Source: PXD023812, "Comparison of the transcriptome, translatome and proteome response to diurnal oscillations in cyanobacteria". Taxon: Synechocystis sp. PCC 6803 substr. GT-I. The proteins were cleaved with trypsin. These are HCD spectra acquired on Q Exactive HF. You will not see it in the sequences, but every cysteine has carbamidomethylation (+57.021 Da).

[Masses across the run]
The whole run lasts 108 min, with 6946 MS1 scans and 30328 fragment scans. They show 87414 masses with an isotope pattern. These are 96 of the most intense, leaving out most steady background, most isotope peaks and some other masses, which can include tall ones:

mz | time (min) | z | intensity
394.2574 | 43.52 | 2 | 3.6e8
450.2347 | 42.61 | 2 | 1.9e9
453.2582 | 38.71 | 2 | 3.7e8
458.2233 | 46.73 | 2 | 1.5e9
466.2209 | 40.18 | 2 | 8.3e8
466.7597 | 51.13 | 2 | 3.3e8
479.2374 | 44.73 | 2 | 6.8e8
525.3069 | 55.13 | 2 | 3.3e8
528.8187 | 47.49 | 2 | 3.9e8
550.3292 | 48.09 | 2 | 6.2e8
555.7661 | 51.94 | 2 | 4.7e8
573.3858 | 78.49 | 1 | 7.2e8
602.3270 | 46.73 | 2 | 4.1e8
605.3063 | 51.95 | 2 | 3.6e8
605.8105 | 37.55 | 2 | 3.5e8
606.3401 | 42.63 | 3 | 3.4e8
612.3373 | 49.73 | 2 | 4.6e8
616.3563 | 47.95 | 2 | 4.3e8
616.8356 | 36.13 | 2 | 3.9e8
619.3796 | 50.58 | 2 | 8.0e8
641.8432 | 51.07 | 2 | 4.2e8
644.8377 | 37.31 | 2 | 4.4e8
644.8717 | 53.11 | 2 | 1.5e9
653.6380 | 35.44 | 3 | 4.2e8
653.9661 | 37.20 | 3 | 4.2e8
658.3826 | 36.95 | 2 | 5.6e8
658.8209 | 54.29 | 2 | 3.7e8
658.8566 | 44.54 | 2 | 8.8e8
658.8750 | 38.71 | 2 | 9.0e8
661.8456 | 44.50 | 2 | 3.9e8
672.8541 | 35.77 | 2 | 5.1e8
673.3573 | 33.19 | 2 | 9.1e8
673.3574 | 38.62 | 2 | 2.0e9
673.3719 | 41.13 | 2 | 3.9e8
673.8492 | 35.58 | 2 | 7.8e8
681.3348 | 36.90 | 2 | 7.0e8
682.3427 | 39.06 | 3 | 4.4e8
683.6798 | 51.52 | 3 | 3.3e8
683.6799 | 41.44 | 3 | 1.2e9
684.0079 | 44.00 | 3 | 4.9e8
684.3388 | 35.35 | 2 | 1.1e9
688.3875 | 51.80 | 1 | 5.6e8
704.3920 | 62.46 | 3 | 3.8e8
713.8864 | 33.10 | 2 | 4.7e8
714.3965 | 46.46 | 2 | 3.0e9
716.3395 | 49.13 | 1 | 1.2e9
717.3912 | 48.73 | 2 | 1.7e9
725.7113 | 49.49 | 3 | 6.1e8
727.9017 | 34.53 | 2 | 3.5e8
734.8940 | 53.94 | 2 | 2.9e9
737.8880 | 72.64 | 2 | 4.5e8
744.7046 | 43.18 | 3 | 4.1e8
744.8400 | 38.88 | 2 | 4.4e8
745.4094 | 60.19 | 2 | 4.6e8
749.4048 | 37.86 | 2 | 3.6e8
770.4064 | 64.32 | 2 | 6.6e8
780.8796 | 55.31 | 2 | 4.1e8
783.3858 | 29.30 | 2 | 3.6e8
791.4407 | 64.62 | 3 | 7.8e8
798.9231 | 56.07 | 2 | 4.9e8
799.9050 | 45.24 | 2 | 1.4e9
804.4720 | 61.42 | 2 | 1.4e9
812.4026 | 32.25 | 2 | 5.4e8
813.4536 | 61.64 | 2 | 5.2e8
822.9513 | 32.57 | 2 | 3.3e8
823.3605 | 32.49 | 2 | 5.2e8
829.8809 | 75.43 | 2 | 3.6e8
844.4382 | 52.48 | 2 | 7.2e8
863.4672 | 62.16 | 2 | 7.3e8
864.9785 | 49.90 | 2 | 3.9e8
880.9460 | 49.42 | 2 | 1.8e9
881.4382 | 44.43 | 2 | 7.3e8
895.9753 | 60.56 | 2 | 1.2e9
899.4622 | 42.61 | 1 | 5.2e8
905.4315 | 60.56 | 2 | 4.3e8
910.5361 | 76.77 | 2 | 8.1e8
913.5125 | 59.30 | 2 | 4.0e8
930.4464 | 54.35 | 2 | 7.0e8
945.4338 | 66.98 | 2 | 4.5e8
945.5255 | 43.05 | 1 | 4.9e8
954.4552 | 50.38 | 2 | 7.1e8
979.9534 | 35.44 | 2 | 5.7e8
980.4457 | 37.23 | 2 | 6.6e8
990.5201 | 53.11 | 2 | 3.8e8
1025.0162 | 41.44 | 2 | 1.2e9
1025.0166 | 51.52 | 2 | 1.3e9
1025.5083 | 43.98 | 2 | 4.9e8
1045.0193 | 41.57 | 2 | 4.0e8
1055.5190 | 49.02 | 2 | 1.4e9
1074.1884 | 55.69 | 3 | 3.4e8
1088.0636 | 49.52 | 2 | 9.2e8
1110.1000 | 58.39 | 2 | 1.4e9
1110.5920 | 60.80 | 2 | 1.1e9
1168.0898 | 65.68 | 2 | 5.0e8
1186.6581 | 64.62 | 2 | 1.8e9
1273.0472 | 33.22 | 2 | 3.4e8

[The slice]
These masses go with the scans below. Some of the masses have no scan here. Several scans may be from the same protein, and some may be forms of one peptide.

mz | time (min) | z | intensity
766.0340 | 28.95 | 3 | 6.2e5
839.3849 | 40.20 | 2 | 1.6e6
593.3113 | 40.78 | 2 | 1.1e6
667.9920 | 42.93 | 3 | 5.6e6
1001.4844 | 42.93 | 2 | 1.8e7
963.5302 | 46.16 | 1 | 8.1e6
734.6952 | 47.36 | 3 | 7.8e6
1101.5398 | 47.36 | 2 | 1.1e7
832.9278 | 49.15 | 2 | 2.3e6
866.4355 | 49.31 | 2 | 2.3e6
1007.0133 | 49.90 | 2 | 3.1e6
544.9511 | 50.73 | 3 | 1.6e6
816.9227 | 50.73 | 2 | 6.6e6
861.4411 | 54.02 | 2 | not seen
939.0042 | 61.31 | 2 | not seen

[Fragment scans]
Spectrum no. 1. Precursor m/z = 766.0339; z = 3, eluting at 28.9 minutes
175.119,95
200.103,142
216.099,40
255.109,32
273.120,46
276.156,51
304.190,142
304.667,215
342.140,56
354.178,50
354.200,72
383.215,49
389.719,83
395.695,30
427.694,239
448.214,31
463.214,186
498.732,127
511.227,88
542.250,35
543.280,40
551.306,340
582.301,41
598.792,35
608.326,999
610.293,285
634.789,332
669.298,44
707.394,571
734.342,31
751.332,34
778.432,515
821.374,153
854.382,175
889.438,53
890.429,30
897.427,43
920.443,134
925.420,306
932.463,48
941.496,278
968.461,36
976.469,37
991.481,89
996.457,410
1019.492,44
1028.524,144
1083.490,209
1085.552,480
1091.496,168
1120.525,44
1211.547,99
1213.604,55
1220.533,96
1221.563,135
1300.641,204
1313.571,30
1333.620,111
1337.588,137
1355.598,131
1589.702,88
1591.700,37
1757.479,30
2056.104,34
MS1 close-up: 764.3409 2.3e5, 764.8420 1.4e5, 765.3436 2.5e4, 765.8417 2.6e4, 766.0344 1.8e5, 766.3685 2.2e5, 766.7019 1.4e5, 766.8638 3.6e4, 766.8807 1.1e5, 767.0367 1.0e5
First choice: [-17.0265]-QDGARVPM[+15.9949]AASQGSYAVGPAHAR
Posterior probability: 99%
Other possibilities: -
Annotated peaks:
  608.326 y6
  707.394 y7
  778.432 y8
  1085.552 y11
  996.457 b10
  551.306 y5
  634.789 b13²⁺
  925.420 b9
  610.293 b6
  941.496 y9
  427.694 b8²⁺
  304.667 y6²⁺
  1083.490 b11
  1300.641 y13
  463.214 b9²⁺
  854.382 b8
  1028.524 y10
  1337.588 b14-H2O
  1355.598 b14
  498.732 b10²⁺
  1211.547 b12
  175.119 y1
  1589.702 b16
  511.227 b5
  389.719 y8²⁺
  354.200 y7²⁺
  1213.604 y12
  276.156 y5²⁺
  354.178 b7²⁺
  383.215 y3
  932.463 b10-CH4SO
  273.120 SQG internal
  669.298 b14-H2O²⁺
  1019.492 b11-CH4SO
  897.427 a9
  582.301 a6
  543.280 y11²⁺
  216.099 SQ internal
  968.461 a10
  598.792 y12-NH3²⁺
  542.250 b11²⁺
  255.109 SQG-H2O internal

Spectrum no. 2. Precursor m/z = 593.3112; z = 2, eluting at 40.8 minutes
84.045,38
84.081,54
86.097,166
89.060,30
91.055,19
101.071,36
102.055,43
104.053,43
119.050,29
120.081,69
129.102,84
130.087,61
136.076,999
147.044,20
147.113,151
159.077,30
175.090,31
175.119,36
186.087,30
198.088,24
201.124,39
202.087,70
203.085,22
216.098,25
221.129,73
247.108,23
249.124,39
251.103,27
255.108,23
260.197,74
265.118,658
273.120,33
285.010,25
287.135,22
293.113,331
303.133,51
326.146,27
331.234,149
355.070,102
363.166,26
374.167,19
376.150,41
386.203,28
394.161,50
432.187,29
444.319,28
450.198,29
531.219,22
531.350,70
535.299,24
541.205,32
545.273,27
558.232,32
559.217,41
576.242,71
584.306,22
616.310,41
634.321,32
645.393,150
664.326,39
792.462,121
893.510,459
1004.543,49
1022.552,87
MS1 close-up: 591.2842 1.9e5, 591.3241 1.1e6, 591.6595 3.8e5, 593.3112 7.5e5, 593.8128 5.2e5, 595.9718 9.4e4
First choice: YETFNSIALK
Posterior probability: 99%
Other possibilities: -
Annotated peaks:
  136.076 imm Y
  265.118 a2
  893.510 y8
  293.113 b2
  86.097 imm L/I
  147.113 y1
  645.393 y6
  331.234 y3
  792.462 y7
  1022.552 y9
  129.102 y1-H2O
  260.197 y2
  221.129 TF-CO internal
  531.350 y5
  120.081 imm F
  130.087 y1-NH3
  84.081 imm K-NH3
  394.161 b3
  1004.543 y9-H2O
  102.055 imm E
  376.150 b3-H2O
  201.124 SI internal
  249.124 TF internal
  84.045 imm E-H2O
  450.198 TFNS internal
  444.319 y4
  386.203 NSIA internal
  363.166 TFN internal
  584.306 parent-H2O²⁺

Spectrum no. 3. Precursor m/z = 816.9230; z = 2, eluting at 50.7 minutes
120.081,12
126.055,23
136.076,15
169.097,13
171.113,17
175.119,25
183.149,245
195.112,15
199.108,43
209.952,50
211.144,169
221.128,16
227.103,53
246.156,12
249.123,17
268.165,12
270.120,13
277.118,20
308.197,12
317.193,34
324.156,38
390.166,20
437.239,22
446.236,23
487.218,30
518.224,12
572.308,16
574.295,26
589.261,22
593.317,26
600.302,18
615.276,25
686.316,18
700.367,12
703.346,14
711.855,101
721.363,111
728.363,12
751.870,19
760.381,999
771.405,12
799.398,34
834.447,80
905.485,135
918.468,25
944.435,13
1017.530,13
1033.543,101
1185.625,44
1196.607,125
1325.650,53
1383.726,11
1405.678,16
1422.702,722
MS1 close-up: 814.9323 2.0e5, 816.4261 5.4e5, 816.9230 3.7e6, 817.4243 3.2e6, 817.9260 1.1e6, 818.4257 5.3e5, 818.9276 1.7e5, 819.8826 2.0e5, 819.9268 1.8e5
First choice: LPPEYQAIFQEAAR
Posterior probability: 99%
Other possibilities: -
Annotated peaks:
  760.381 y13²⁺
  1422.702 y12
  183.149 a2
  211.144 b2
  905.485 y8
  1196.607 y10
  721.363 y6
  711.855 y12²⁺
  1033.543 y9
  834.447 y7
  227.103 PE internal
  1325.650 y11
  199.108 PE-CO internal
  324.156 PPE internal
  317.193 y3
  799.398 b7
  487.218 PPEY internal
  574.295 y5
  175.119 y1
  615.276 PPEYQ internal
  446.236 y4
  589.261 PEYQA internal
  437.239 b4
  390.166 PEY internal
  751.870 y13-NH3²⁺
  600.302 b5
  686.316 PPEYQA internal
  1405.678 y12-NH3
  572.308 a5
  195.112 PP internal
  136.076 imm Y
  703.346 y6-H2O
  120.081 imm F
  518.224 PEYQ internal
  700.367 a6
  728.363 b6
  771.405 a7
  246.156 y2
  308.197 b3

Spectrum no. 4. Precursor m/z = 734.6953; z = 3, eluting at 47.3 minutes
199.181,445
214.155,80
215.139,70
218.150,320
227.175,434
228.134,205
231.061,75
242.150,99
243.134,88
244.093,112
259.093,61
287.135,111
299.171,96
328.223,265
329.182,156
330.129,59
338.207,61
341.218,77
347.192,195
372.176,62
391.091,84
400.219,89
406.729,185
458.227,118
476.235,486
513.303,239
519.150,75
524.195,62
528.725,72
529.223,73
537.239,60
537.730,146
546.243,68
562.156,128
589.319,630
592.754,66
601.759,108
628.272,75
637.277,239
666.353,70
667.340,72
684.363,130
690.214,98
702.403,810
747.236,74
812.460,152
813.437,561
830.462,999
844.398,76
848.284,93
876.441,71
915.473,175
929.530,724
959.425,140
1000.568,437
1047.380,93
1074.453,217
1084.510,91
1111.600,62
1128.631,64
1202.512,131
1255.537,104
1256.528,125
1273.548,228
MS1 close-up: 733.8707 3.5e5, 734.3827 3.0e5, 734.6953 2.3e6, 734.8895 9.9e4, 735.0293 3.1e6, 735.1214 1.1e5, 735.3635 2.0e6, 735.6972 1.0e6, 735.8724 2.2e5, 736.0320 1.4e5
First choice: ILTGQGNCDDQAVQLIEEAK
Posterior probability: 99%
Other possibilities: -
Annotated peaks:
  830.462 y7
  702.403 y6
  929.530 y8
  589.319 y5
  813.437 y7-NH3
  476.235 y4
  199.181 a2
  1000.568 y9
  227.175 b2
  218.150 y2
  328.223 b3
  513.303 b5
  1273.548 b12
  1074.453 b10
  228.134 VQ internal
  347.192 y3
  406.729 y7-H2O²⁺
  329.182 y3-H2O
  959.425 b9
  1202.512 b11
  684.363 b7
  1256.528 b12-NH3
  458.227 y4-H2O
  244.093 DQ internal
  287.135 TGQ internal
  1255.537 b12-H2O
  242.150 QL internal
  299.171 QAV internal
  400.219 LTGQ internal
  243.134 IE internal
  391.091 CDD internal
  214.155 QL-CO internal
  341.218 VQL internal
  844.398 b8
  519.150 CDDQ internal
  231.061 DD internal
  667.340 b7-NH3
  666.353 b7-H2O
  215.139 LT internal
  1128.631 y10
  1111.600 y10-NH3
  372.176 IEE internal
  259.093 EE internal
  330.129 EEA internal

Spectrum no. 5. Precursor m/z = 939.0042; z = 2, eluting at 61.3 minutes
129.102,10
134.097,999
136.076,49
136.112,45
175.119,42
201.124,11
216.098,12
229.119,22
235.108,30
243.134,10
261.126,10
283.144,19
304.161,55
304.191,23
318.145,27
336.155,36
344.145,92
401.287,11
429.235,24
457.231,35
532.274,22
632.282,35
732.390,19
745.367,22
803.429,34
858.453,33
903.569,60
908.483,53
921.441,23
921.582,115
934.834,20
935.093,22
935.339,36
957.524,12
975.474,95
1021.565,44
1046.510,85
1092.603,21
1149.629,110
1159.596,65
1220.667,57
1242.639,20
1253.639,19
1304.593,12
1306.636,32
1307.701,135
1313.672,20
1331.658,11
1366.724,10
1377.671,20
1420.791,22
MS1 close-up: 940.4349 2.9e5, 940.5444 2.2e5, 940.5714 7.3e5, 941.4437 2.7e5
First choice: LDDLLSAGAITQYDIIR
Posterior probability: 99%
Other possibilities: -
Annotated peaks:
  1307.701 y12
  1149.629 y10
  344.145 b3
  1220.667 y11
  908.483 y7
  136.076 imm Y
  1021.565 y8
  175.119 y1
  457.231 b4
  429.235 a4
  1420.791 y13
  229.119 b2
  1092.603 y9
  216.098 SAG internal
  401.287 y3
  201.124 a2

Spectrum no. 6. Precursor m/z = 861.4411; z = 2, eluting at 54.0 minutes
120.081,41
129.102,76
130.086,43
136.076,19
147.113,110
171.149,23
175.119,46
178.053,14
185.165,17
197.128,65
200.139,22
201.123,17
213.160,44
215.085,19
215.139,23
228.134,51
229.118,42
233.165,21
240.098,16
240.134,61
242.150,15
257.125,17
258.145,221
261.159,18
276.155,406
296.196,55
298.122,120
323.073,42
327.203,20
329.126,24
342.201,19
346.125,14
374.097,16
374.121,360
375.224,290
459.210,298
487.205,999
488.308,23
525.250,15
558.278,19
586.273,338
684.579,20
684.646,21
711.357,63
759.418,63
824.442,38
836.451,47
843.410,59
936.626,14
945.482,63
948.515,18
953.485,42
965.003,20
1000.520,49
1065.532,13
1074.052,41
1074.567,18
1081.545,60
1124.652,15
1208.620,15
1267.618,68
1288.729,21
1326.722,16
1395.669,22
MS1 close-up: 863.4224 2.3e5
First choice: VVQQWQEIGFNAFR
Posterior probability: 90%
Other possibilities: -
Annotated peaks:
  1267.618 y10
  711.357 y6
  1081.545 y9
  175.119 y1
  953.485 y8
  120.081 imm F
  824.442 y7
  171.149 a2
  1395.669 y11
  327.203 b3

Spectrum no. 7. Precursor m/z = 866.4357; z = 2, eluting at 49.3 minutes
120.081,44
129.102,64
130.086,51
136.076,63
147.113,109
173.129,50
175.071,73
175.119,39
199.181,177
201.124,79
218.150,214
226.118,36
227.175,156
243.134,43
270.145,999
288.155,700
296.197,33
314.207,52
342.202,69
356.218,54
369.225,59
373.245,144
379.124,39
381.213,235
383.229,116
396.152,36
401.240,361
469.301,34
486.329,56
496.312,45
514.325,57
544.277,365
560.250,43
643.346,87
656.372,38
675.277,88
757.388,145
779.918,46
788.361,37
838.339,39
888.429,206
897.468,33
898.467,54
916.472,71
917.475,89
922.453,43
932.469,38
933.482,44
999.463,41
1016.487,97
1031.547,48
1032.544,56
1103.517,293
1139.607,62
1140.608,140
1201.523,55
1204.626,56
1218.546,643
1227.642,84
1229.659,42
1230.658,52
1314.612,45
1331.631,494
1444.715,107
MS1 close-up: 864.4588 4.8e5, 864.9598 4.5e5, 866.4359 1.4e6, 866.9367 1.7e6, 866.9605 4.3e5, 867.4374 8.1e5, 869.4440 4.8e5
First choice: SSLLLDSQMNVYYAK
Posterior probability: 99%
Other possibilities: -
Annotated peaks:
  270.145 b3-H2O
  288.155 b3
  1218.546 y10
  1331.631 y11
  544.277 y4
  401.240 b4
  1103.517 y9
  381.213 y3
  218.150 y2
  888.429 y7
  199.181 LL-CO internal
  227.175 LL internal
  757.388 y6
  373.245 a4
  383.229 b4-H2O
  147.113 y1
  1444.715 y12
  1016.487 y8
  643.346 y5
  201.124 y2-NH3
  175.071 b2
  342.202 LLD internal
  129.102 y1-H2O
  136.076 imm Y
  514.325 b5
  486.329 a5
  1201.523 y10-NH3
  314.207 SLL internal
  130.086 y1-NH3
  496.312 b5-H2O
  1314.612 y11-NH3
  999.463 y8-NH3
  296.197 SLL-H2O internal

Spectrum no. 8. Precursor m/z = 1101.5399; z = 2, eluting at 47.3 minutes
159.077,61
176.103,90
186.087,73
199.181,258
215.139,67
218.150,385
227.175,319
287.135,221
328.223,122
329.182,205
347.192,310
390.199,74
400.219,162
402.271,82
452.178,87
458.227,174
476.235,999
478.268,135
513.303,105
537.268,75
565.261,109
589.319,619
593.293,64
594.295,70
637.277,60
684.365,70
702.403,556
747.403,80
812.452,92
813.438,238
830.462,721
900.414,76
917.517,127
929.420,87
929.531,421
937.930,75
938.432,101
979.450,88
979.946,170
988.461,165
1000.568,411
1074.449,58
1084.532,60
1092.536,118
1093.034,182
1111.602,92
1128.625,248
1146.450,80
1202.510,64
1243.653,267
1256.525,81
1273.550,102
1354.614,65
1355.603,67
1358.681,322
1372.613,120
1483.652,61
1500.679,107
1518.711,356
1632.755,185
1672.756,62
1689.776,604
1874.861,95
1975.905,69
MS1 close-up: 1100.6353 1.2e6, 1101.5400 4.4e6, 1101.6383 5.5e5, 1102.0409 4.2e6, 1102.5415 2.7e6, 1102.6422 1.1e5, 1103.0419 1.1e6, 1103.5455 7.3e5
Same neutral mass as scan 4, in a different charge state and at about the same time. Shared peaks include that scan's y3, y4, y5, y6, y7, y8, y9 and y10.
First choice: ILTGQGNCDDQAVQLIEEAK
Posterior probability: 99%
Other possibilities: -
Annotated peaks:
  476.235 y4
  830.462 y7
  589.319 y5
  1689.776 y15
  702.403 y6
  929.531 y8
  1000.568 y9
  218.150 y2
  1518.711 y13
  1358.681 y12
  227.175 b2
  347.192 y3
  1243.653 y11
  199.181 a2
  1128.625 y10
  813.438 y7-NH3
  287.135 TGQ internal
  329.182 y3-H2O
  1632.755 y14
  1093.034 parent-NH3²⁺
  458.227 y4-H2O
  979.946 y18-NH3²⁺
  988.461 y18²⁺
  400.219 LTGQ internal
  328.223 b3
  1372.613 b13
  1092.536 parent-H2O²⁺
  1500.679 b14
  513.303 b5
  1273.550 b12
  938.432 y17²⁺+i
  1874.861 y17
  812.452 y7-H2O
  1111.602 y10-NH3
  979.450 y18-H2O²⁺
  929.420 y17-NH3²⁺
  1256.525 b12-NH3
  900.414 y16-H2O²⁺
  937.930 y17²⁺
  186.087 GQ internal
  684.365 b7
  1975.905 y18
  215.139 LT internal
  1354.614 b13-H2O
  1202.510 b11
  1672.756 y15-NH3
  159.077 TG internal
  1483.652 b14-NH3
  1074.449 b10

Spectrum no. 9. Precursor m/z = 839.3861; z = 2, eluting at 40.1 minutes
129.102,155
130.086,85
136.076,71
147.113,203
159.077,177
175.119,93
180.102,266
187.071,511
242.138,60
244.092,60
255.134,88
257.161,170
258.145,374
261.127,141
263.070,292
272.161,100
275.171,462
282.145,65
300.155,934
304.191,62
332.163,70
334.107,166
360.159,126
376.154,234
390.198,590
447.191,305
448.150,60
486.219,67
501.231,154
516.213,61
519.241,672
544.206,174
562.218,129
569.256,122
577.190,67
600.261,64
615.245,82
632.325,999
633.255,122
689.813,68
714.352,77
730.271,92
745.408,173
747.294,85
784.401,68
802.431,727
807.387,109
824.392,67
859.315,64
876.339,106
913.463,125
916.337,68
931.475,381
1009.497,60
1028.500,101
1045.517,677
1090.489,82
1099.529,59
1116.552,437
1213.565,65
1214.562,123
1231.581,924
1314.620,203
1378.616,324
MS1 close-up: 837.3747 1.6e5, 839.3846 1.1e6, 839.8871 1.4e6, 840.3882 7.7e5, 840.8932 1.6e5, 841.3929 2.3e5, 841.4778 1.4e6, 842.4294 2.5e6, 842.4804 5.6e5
First choice: DALM[+15.9949]DANEGILEDQK
Posterior probability: 99%
Other possibilities: -
Annotated peaks:
  632.325 y5
  300.155 b3
  1231.581 y11
  802.431 y7
  1045.517 y9
  519.241 y4
  390.198 y3
  187.071 b2
  275.171 y2
  1116.552 y10
  931.475 y8
  258.145 y2-NH3
  1378.616 y12
  447.191 b4
  263.070 M[+15.9949]D internal
  376.154 LM[+15.9949]D internal
  147.113 y1
  1314.620 y12-CH4SO
  159.077 a2
  544.206 b5-H2O
  745.408 y6
  257.161 y2-H2O
  334.107 M[+15.9949]DA internal
  129.102 y1-H2O
  501.231 y4-H2O
  261.127 LM[+15.9949] internal
  562.218 b5
  913.463 y8-H2O
  1214.562 y11-NH3
  633.255 b6
  569.256 b6-CH4SO
  807.387 parent-CH4SO²⁺
  876.339 b8
  272.161 a3
  730.271 b7-NH3
  747.294 b7
  130.086 y1-NH3
  615.245 b6-H2O
  332.163 ALM[+15.9949] internal
  916.337 b9-NH3
  689.813 y12²⁺
  486.219 LEDQ internal
  1213.565 y11-H2O
  282.145 b3-H2O
  859.315 b8-NH3
  244.092 NE internal
  448.150 M[+15.9949]DAN internal
  1099.529 y10-NH3

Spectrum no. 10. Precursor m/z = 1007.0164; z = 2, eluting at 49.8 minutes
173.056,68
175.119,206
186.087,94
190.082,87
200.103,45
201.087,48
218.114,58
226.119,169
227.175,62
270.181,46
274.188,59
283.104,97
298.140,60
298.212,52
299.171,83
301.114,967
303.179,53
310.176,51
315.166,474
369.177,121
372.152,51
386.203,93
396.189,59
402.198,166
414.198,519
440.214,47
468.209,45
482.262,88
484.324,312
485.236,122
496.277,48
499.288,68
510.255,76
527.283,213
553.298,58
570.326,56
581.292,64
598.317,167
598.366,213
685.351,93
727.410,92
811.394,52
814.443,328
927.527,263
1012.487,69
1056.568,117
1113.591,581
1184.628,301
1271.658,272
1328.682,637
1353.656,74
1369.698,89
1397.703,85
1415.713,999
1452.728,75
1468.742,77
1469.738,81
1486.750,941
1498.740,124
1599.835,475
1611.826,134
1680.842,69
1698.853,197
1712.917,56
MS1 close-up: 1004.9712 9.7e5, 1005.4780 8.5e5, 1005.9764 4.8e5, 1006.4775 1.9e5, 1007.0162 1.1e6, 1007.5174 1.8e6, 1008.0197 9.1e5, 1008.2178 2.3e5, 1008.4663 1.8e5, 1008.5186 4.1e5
First choice: DGQILASGSAGELSENPLVR
Posterior probability: 99%
Other possibilities: -
Annotated peaks:
  1415.713 y14
  301.114 b3
  1486.750 y15
  1328.682 y13
  1113.591 y10
  414.198 b4
  1599.835 y16
  814.443 y7
  484.324 y4
  1184.628 y11
  1271.658 y12
  927.527 y8
  598.366 y5
  527.283 b5
  175.119 y1
  598.317 b6
  1056.568 y9
  283.104 b3-H2O
  186.087 GQ internal
  685.351 b7
  386.203 a4
  727.410 y6
  1397.703 y14-H2O
  299.171 GQI internal
  1469.738 y15-H2O+i
  1468.742 y15-H2O
  510.255 b5-NH3
  173.056 b2
  499.288 a5
  581.292 b6-NH3
  227.175 IL internal
  274.188 y2
  396.189 b4-H2O
  570.326 a6
  1712.917 y17
  811.394 b9-H2O
  298.212 ILA internal

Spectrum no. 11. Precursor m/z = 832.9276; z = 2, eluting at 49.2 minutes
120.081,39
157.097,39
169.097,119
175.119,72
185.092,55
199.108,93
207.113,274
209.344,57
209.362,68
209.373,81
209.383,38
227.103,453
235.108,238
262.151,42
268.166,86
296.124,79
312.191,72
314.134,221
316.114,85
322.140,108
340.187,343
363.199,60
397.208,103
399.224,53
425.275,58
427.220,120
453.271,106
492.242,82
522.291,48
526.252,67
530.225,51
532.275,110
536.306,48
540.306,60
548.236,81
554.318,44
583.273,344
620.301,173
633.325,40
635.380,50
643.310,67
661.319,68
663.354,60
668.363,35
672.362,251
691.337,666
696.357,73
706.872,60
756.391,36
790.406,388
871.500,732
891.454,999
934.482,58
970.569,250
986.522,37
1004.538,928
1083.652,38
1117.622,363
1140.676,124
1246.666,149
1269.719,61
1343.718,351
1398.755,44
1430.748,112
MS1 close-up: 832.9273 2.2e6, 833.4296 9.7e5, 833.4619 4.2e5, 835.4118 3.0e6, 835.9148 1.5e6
First choice: SFSPEILTVAQETSR
Posterior probability: 99%
Other possibilities: -
Annotated peaks:
  891.454 y8
  1004.538 y9
  691.337 y6
  227.103 PE internal
  790.406 y7
  1117.622 y10
  1343.718 y12
  340.187 PEI internal
  207.113 a2
  672.362 y12²⁺
  235.108 b2
  314.134 SPE internal
  620.301 y5
  1246.666 y11
  427.220 SPEI internal
  1430.748 y13
  322.140 b3
  453.271 PEIL internal
  199.108 PE-CO internal
  492.242 y4
  548.236 b5
  296.124 SPE-H2O internal
  175.119 y1
  661.319 b6
  643.310 b6-H2O
  363.199 y3
  663.354 y12-H2O²⁺
  706.872 y13-H2O²⁺
  185.092 SP internal
  530.225 b5-H2O
  554.318 PEILT internal
  262.151 y2
  633.325 a6
  157.097 SP-CO internal
  120.081 imm F
  986.522 y9-H2O
  756.391 b7-H2O

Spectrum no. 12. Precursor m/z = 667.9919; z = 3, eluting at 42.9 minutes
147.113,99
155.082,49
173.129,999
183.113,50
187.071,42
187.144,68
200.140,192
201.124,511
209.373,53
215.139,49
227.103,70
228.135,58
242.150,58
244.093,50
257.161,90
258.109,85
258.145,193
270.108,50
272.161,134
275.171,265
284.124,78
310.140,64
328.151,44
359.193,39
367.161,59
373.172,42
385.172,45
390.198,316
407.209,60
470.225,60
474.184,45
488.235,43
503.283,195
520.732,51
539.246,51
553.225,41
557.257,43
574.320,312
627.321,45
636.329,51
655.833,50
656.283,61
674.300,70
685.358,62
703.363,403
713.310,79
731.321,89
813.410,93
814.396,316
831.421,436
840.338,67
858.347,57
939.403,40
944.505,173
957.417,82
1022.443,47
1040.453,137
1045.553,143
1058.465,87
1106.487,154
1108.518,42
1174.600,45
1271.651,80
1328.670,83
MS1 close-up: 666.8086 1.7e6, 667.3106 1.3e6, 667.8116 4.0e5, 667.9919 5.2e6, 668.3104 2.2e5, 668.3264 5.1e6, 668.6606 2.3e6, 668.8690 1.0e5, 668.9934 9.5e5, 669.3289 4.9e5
First choice: TVASEGEGPETLQEALDQK
Posterior probability: 99%
Other possibilities: -
Annotated peaks:
  173.129 a2
  201.124 b2
  831.421 y7
  703.363 y6
  390.198 y3
  814.396 y7-NH3
  574.320 y5
  275.171 y2
  503.283 y4
  258.145 y2-NH3
  944.505 y8
  1045.553 y9
  1040.453 b11-H2O
  272.161 b3
  147.113 y1
  813.410 y7-H2O
  257.161 y2-H2O
  731.321 b8
  1058.465 b11
  258.109 QE internal
  1328.670 y12
  957.417 b10
  1271.651 y11
  713.310 b8-H2O
  284.124 EGP internal
  227.103 PE internal
  674.300 b7
  187.144 TL-CO internal
  310.140 PET-H2O internal
  685.358 y6-H2O
  656.283 b7-H2O
  407.209 y7-H2O²⁺
  470.225 b5-H2O
  242.150 LQ internal
  636.329 y11²⁺
  244.093 DQ internal
  655.833 y12-H2O²⁺
  183.113 b2-H2O
  155.082 GP internal
  215.139 TL internal
  1174.600 y10
  385.172 GPET internal
  627.321 y11-H2O²⁺
  328.151 PET internal
  488.235 b5
  373.172 y3-NH3
  187.071 EG internal
  939.403 b10-H2O
  359.193 b4

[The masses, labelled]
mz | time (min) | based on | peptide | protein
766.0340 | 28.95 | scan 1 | [-17.0265]-QDGARVPM[+15.9949]AASQGSYAVGPAHAR | Slr0708 protein (Q55972)
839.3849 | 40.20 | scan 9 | DALM[+15.9949]DANEGILEDQK | Sll1771 protein (P73626)
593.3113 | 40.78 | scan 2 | YETFNSIALK | Slr1962 protein (P74100)
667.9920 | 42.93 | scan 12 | TVASEGEGPETLQEALDQK | Slr0708 protein (Q55972)
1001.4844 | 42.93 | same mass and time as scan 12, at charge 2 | TVASEGEGPETLQEALDQK | Slr0708 protein (Q55972)
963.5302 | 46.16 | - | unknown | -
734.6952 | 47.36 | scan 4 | ILTGQGNCDDQAVQLIEEAK | Sll1771 protein (P73626)
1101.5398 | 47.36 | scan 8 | ILTGQGNCDDQAVQLIEEAK | Sll1771 protein (P73626)
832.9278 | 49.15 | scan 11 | SFSPEILTVAQETSR | Slr1962 protein (P74100)
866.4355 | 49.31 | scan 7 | SSLLLDSQMNVYYAK | Slr0708 protein (Q55972)
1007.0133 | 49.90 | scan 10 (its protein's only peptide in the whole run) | DGQILASGSAGELSENPLVR | ABC transporter (P72710) (rests on one peptide)
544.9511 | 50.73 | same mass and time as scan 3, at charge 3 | LPPEYQAIFQEAAR | Slr1962 protein (P74100)
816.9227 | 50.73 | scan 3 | LPPEYQAIFQEAAR | Slr1962 protein (P74100)
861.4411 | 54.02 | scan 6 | VVQQWQEIGFNAFR | Slr0306 protein (Q55910)
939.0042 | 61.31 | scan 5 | LDDLLSAGAITQYDIIR | Slr0306 protein (Q55910)

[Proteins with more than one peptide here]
- Scans 1, 7 and 12: 3 peptides of Slr0708 protein (slr0708, Q55972). These scans cover residues 50-64, 333-355 and 384-402 of its 402 residues.
- Scans 2, 3 and 11: 3 peptides of Slr1962 protein (slr1962, P74100). These scans cover residues 267-280, 290-299 and 310-324 of its 370 residues.
- Scans 4, 8 and 9: 2 peptides of Sll1771 protein (sll1771, P73626). These scans cover residues 82-96 and 213-232 of its 254 residues.
- Scans 5 and 6: 2 peptides of Slr0306 protein (slr0306, Q55910). These scans cover residues 311-324 and 382-398 of its 506 residues.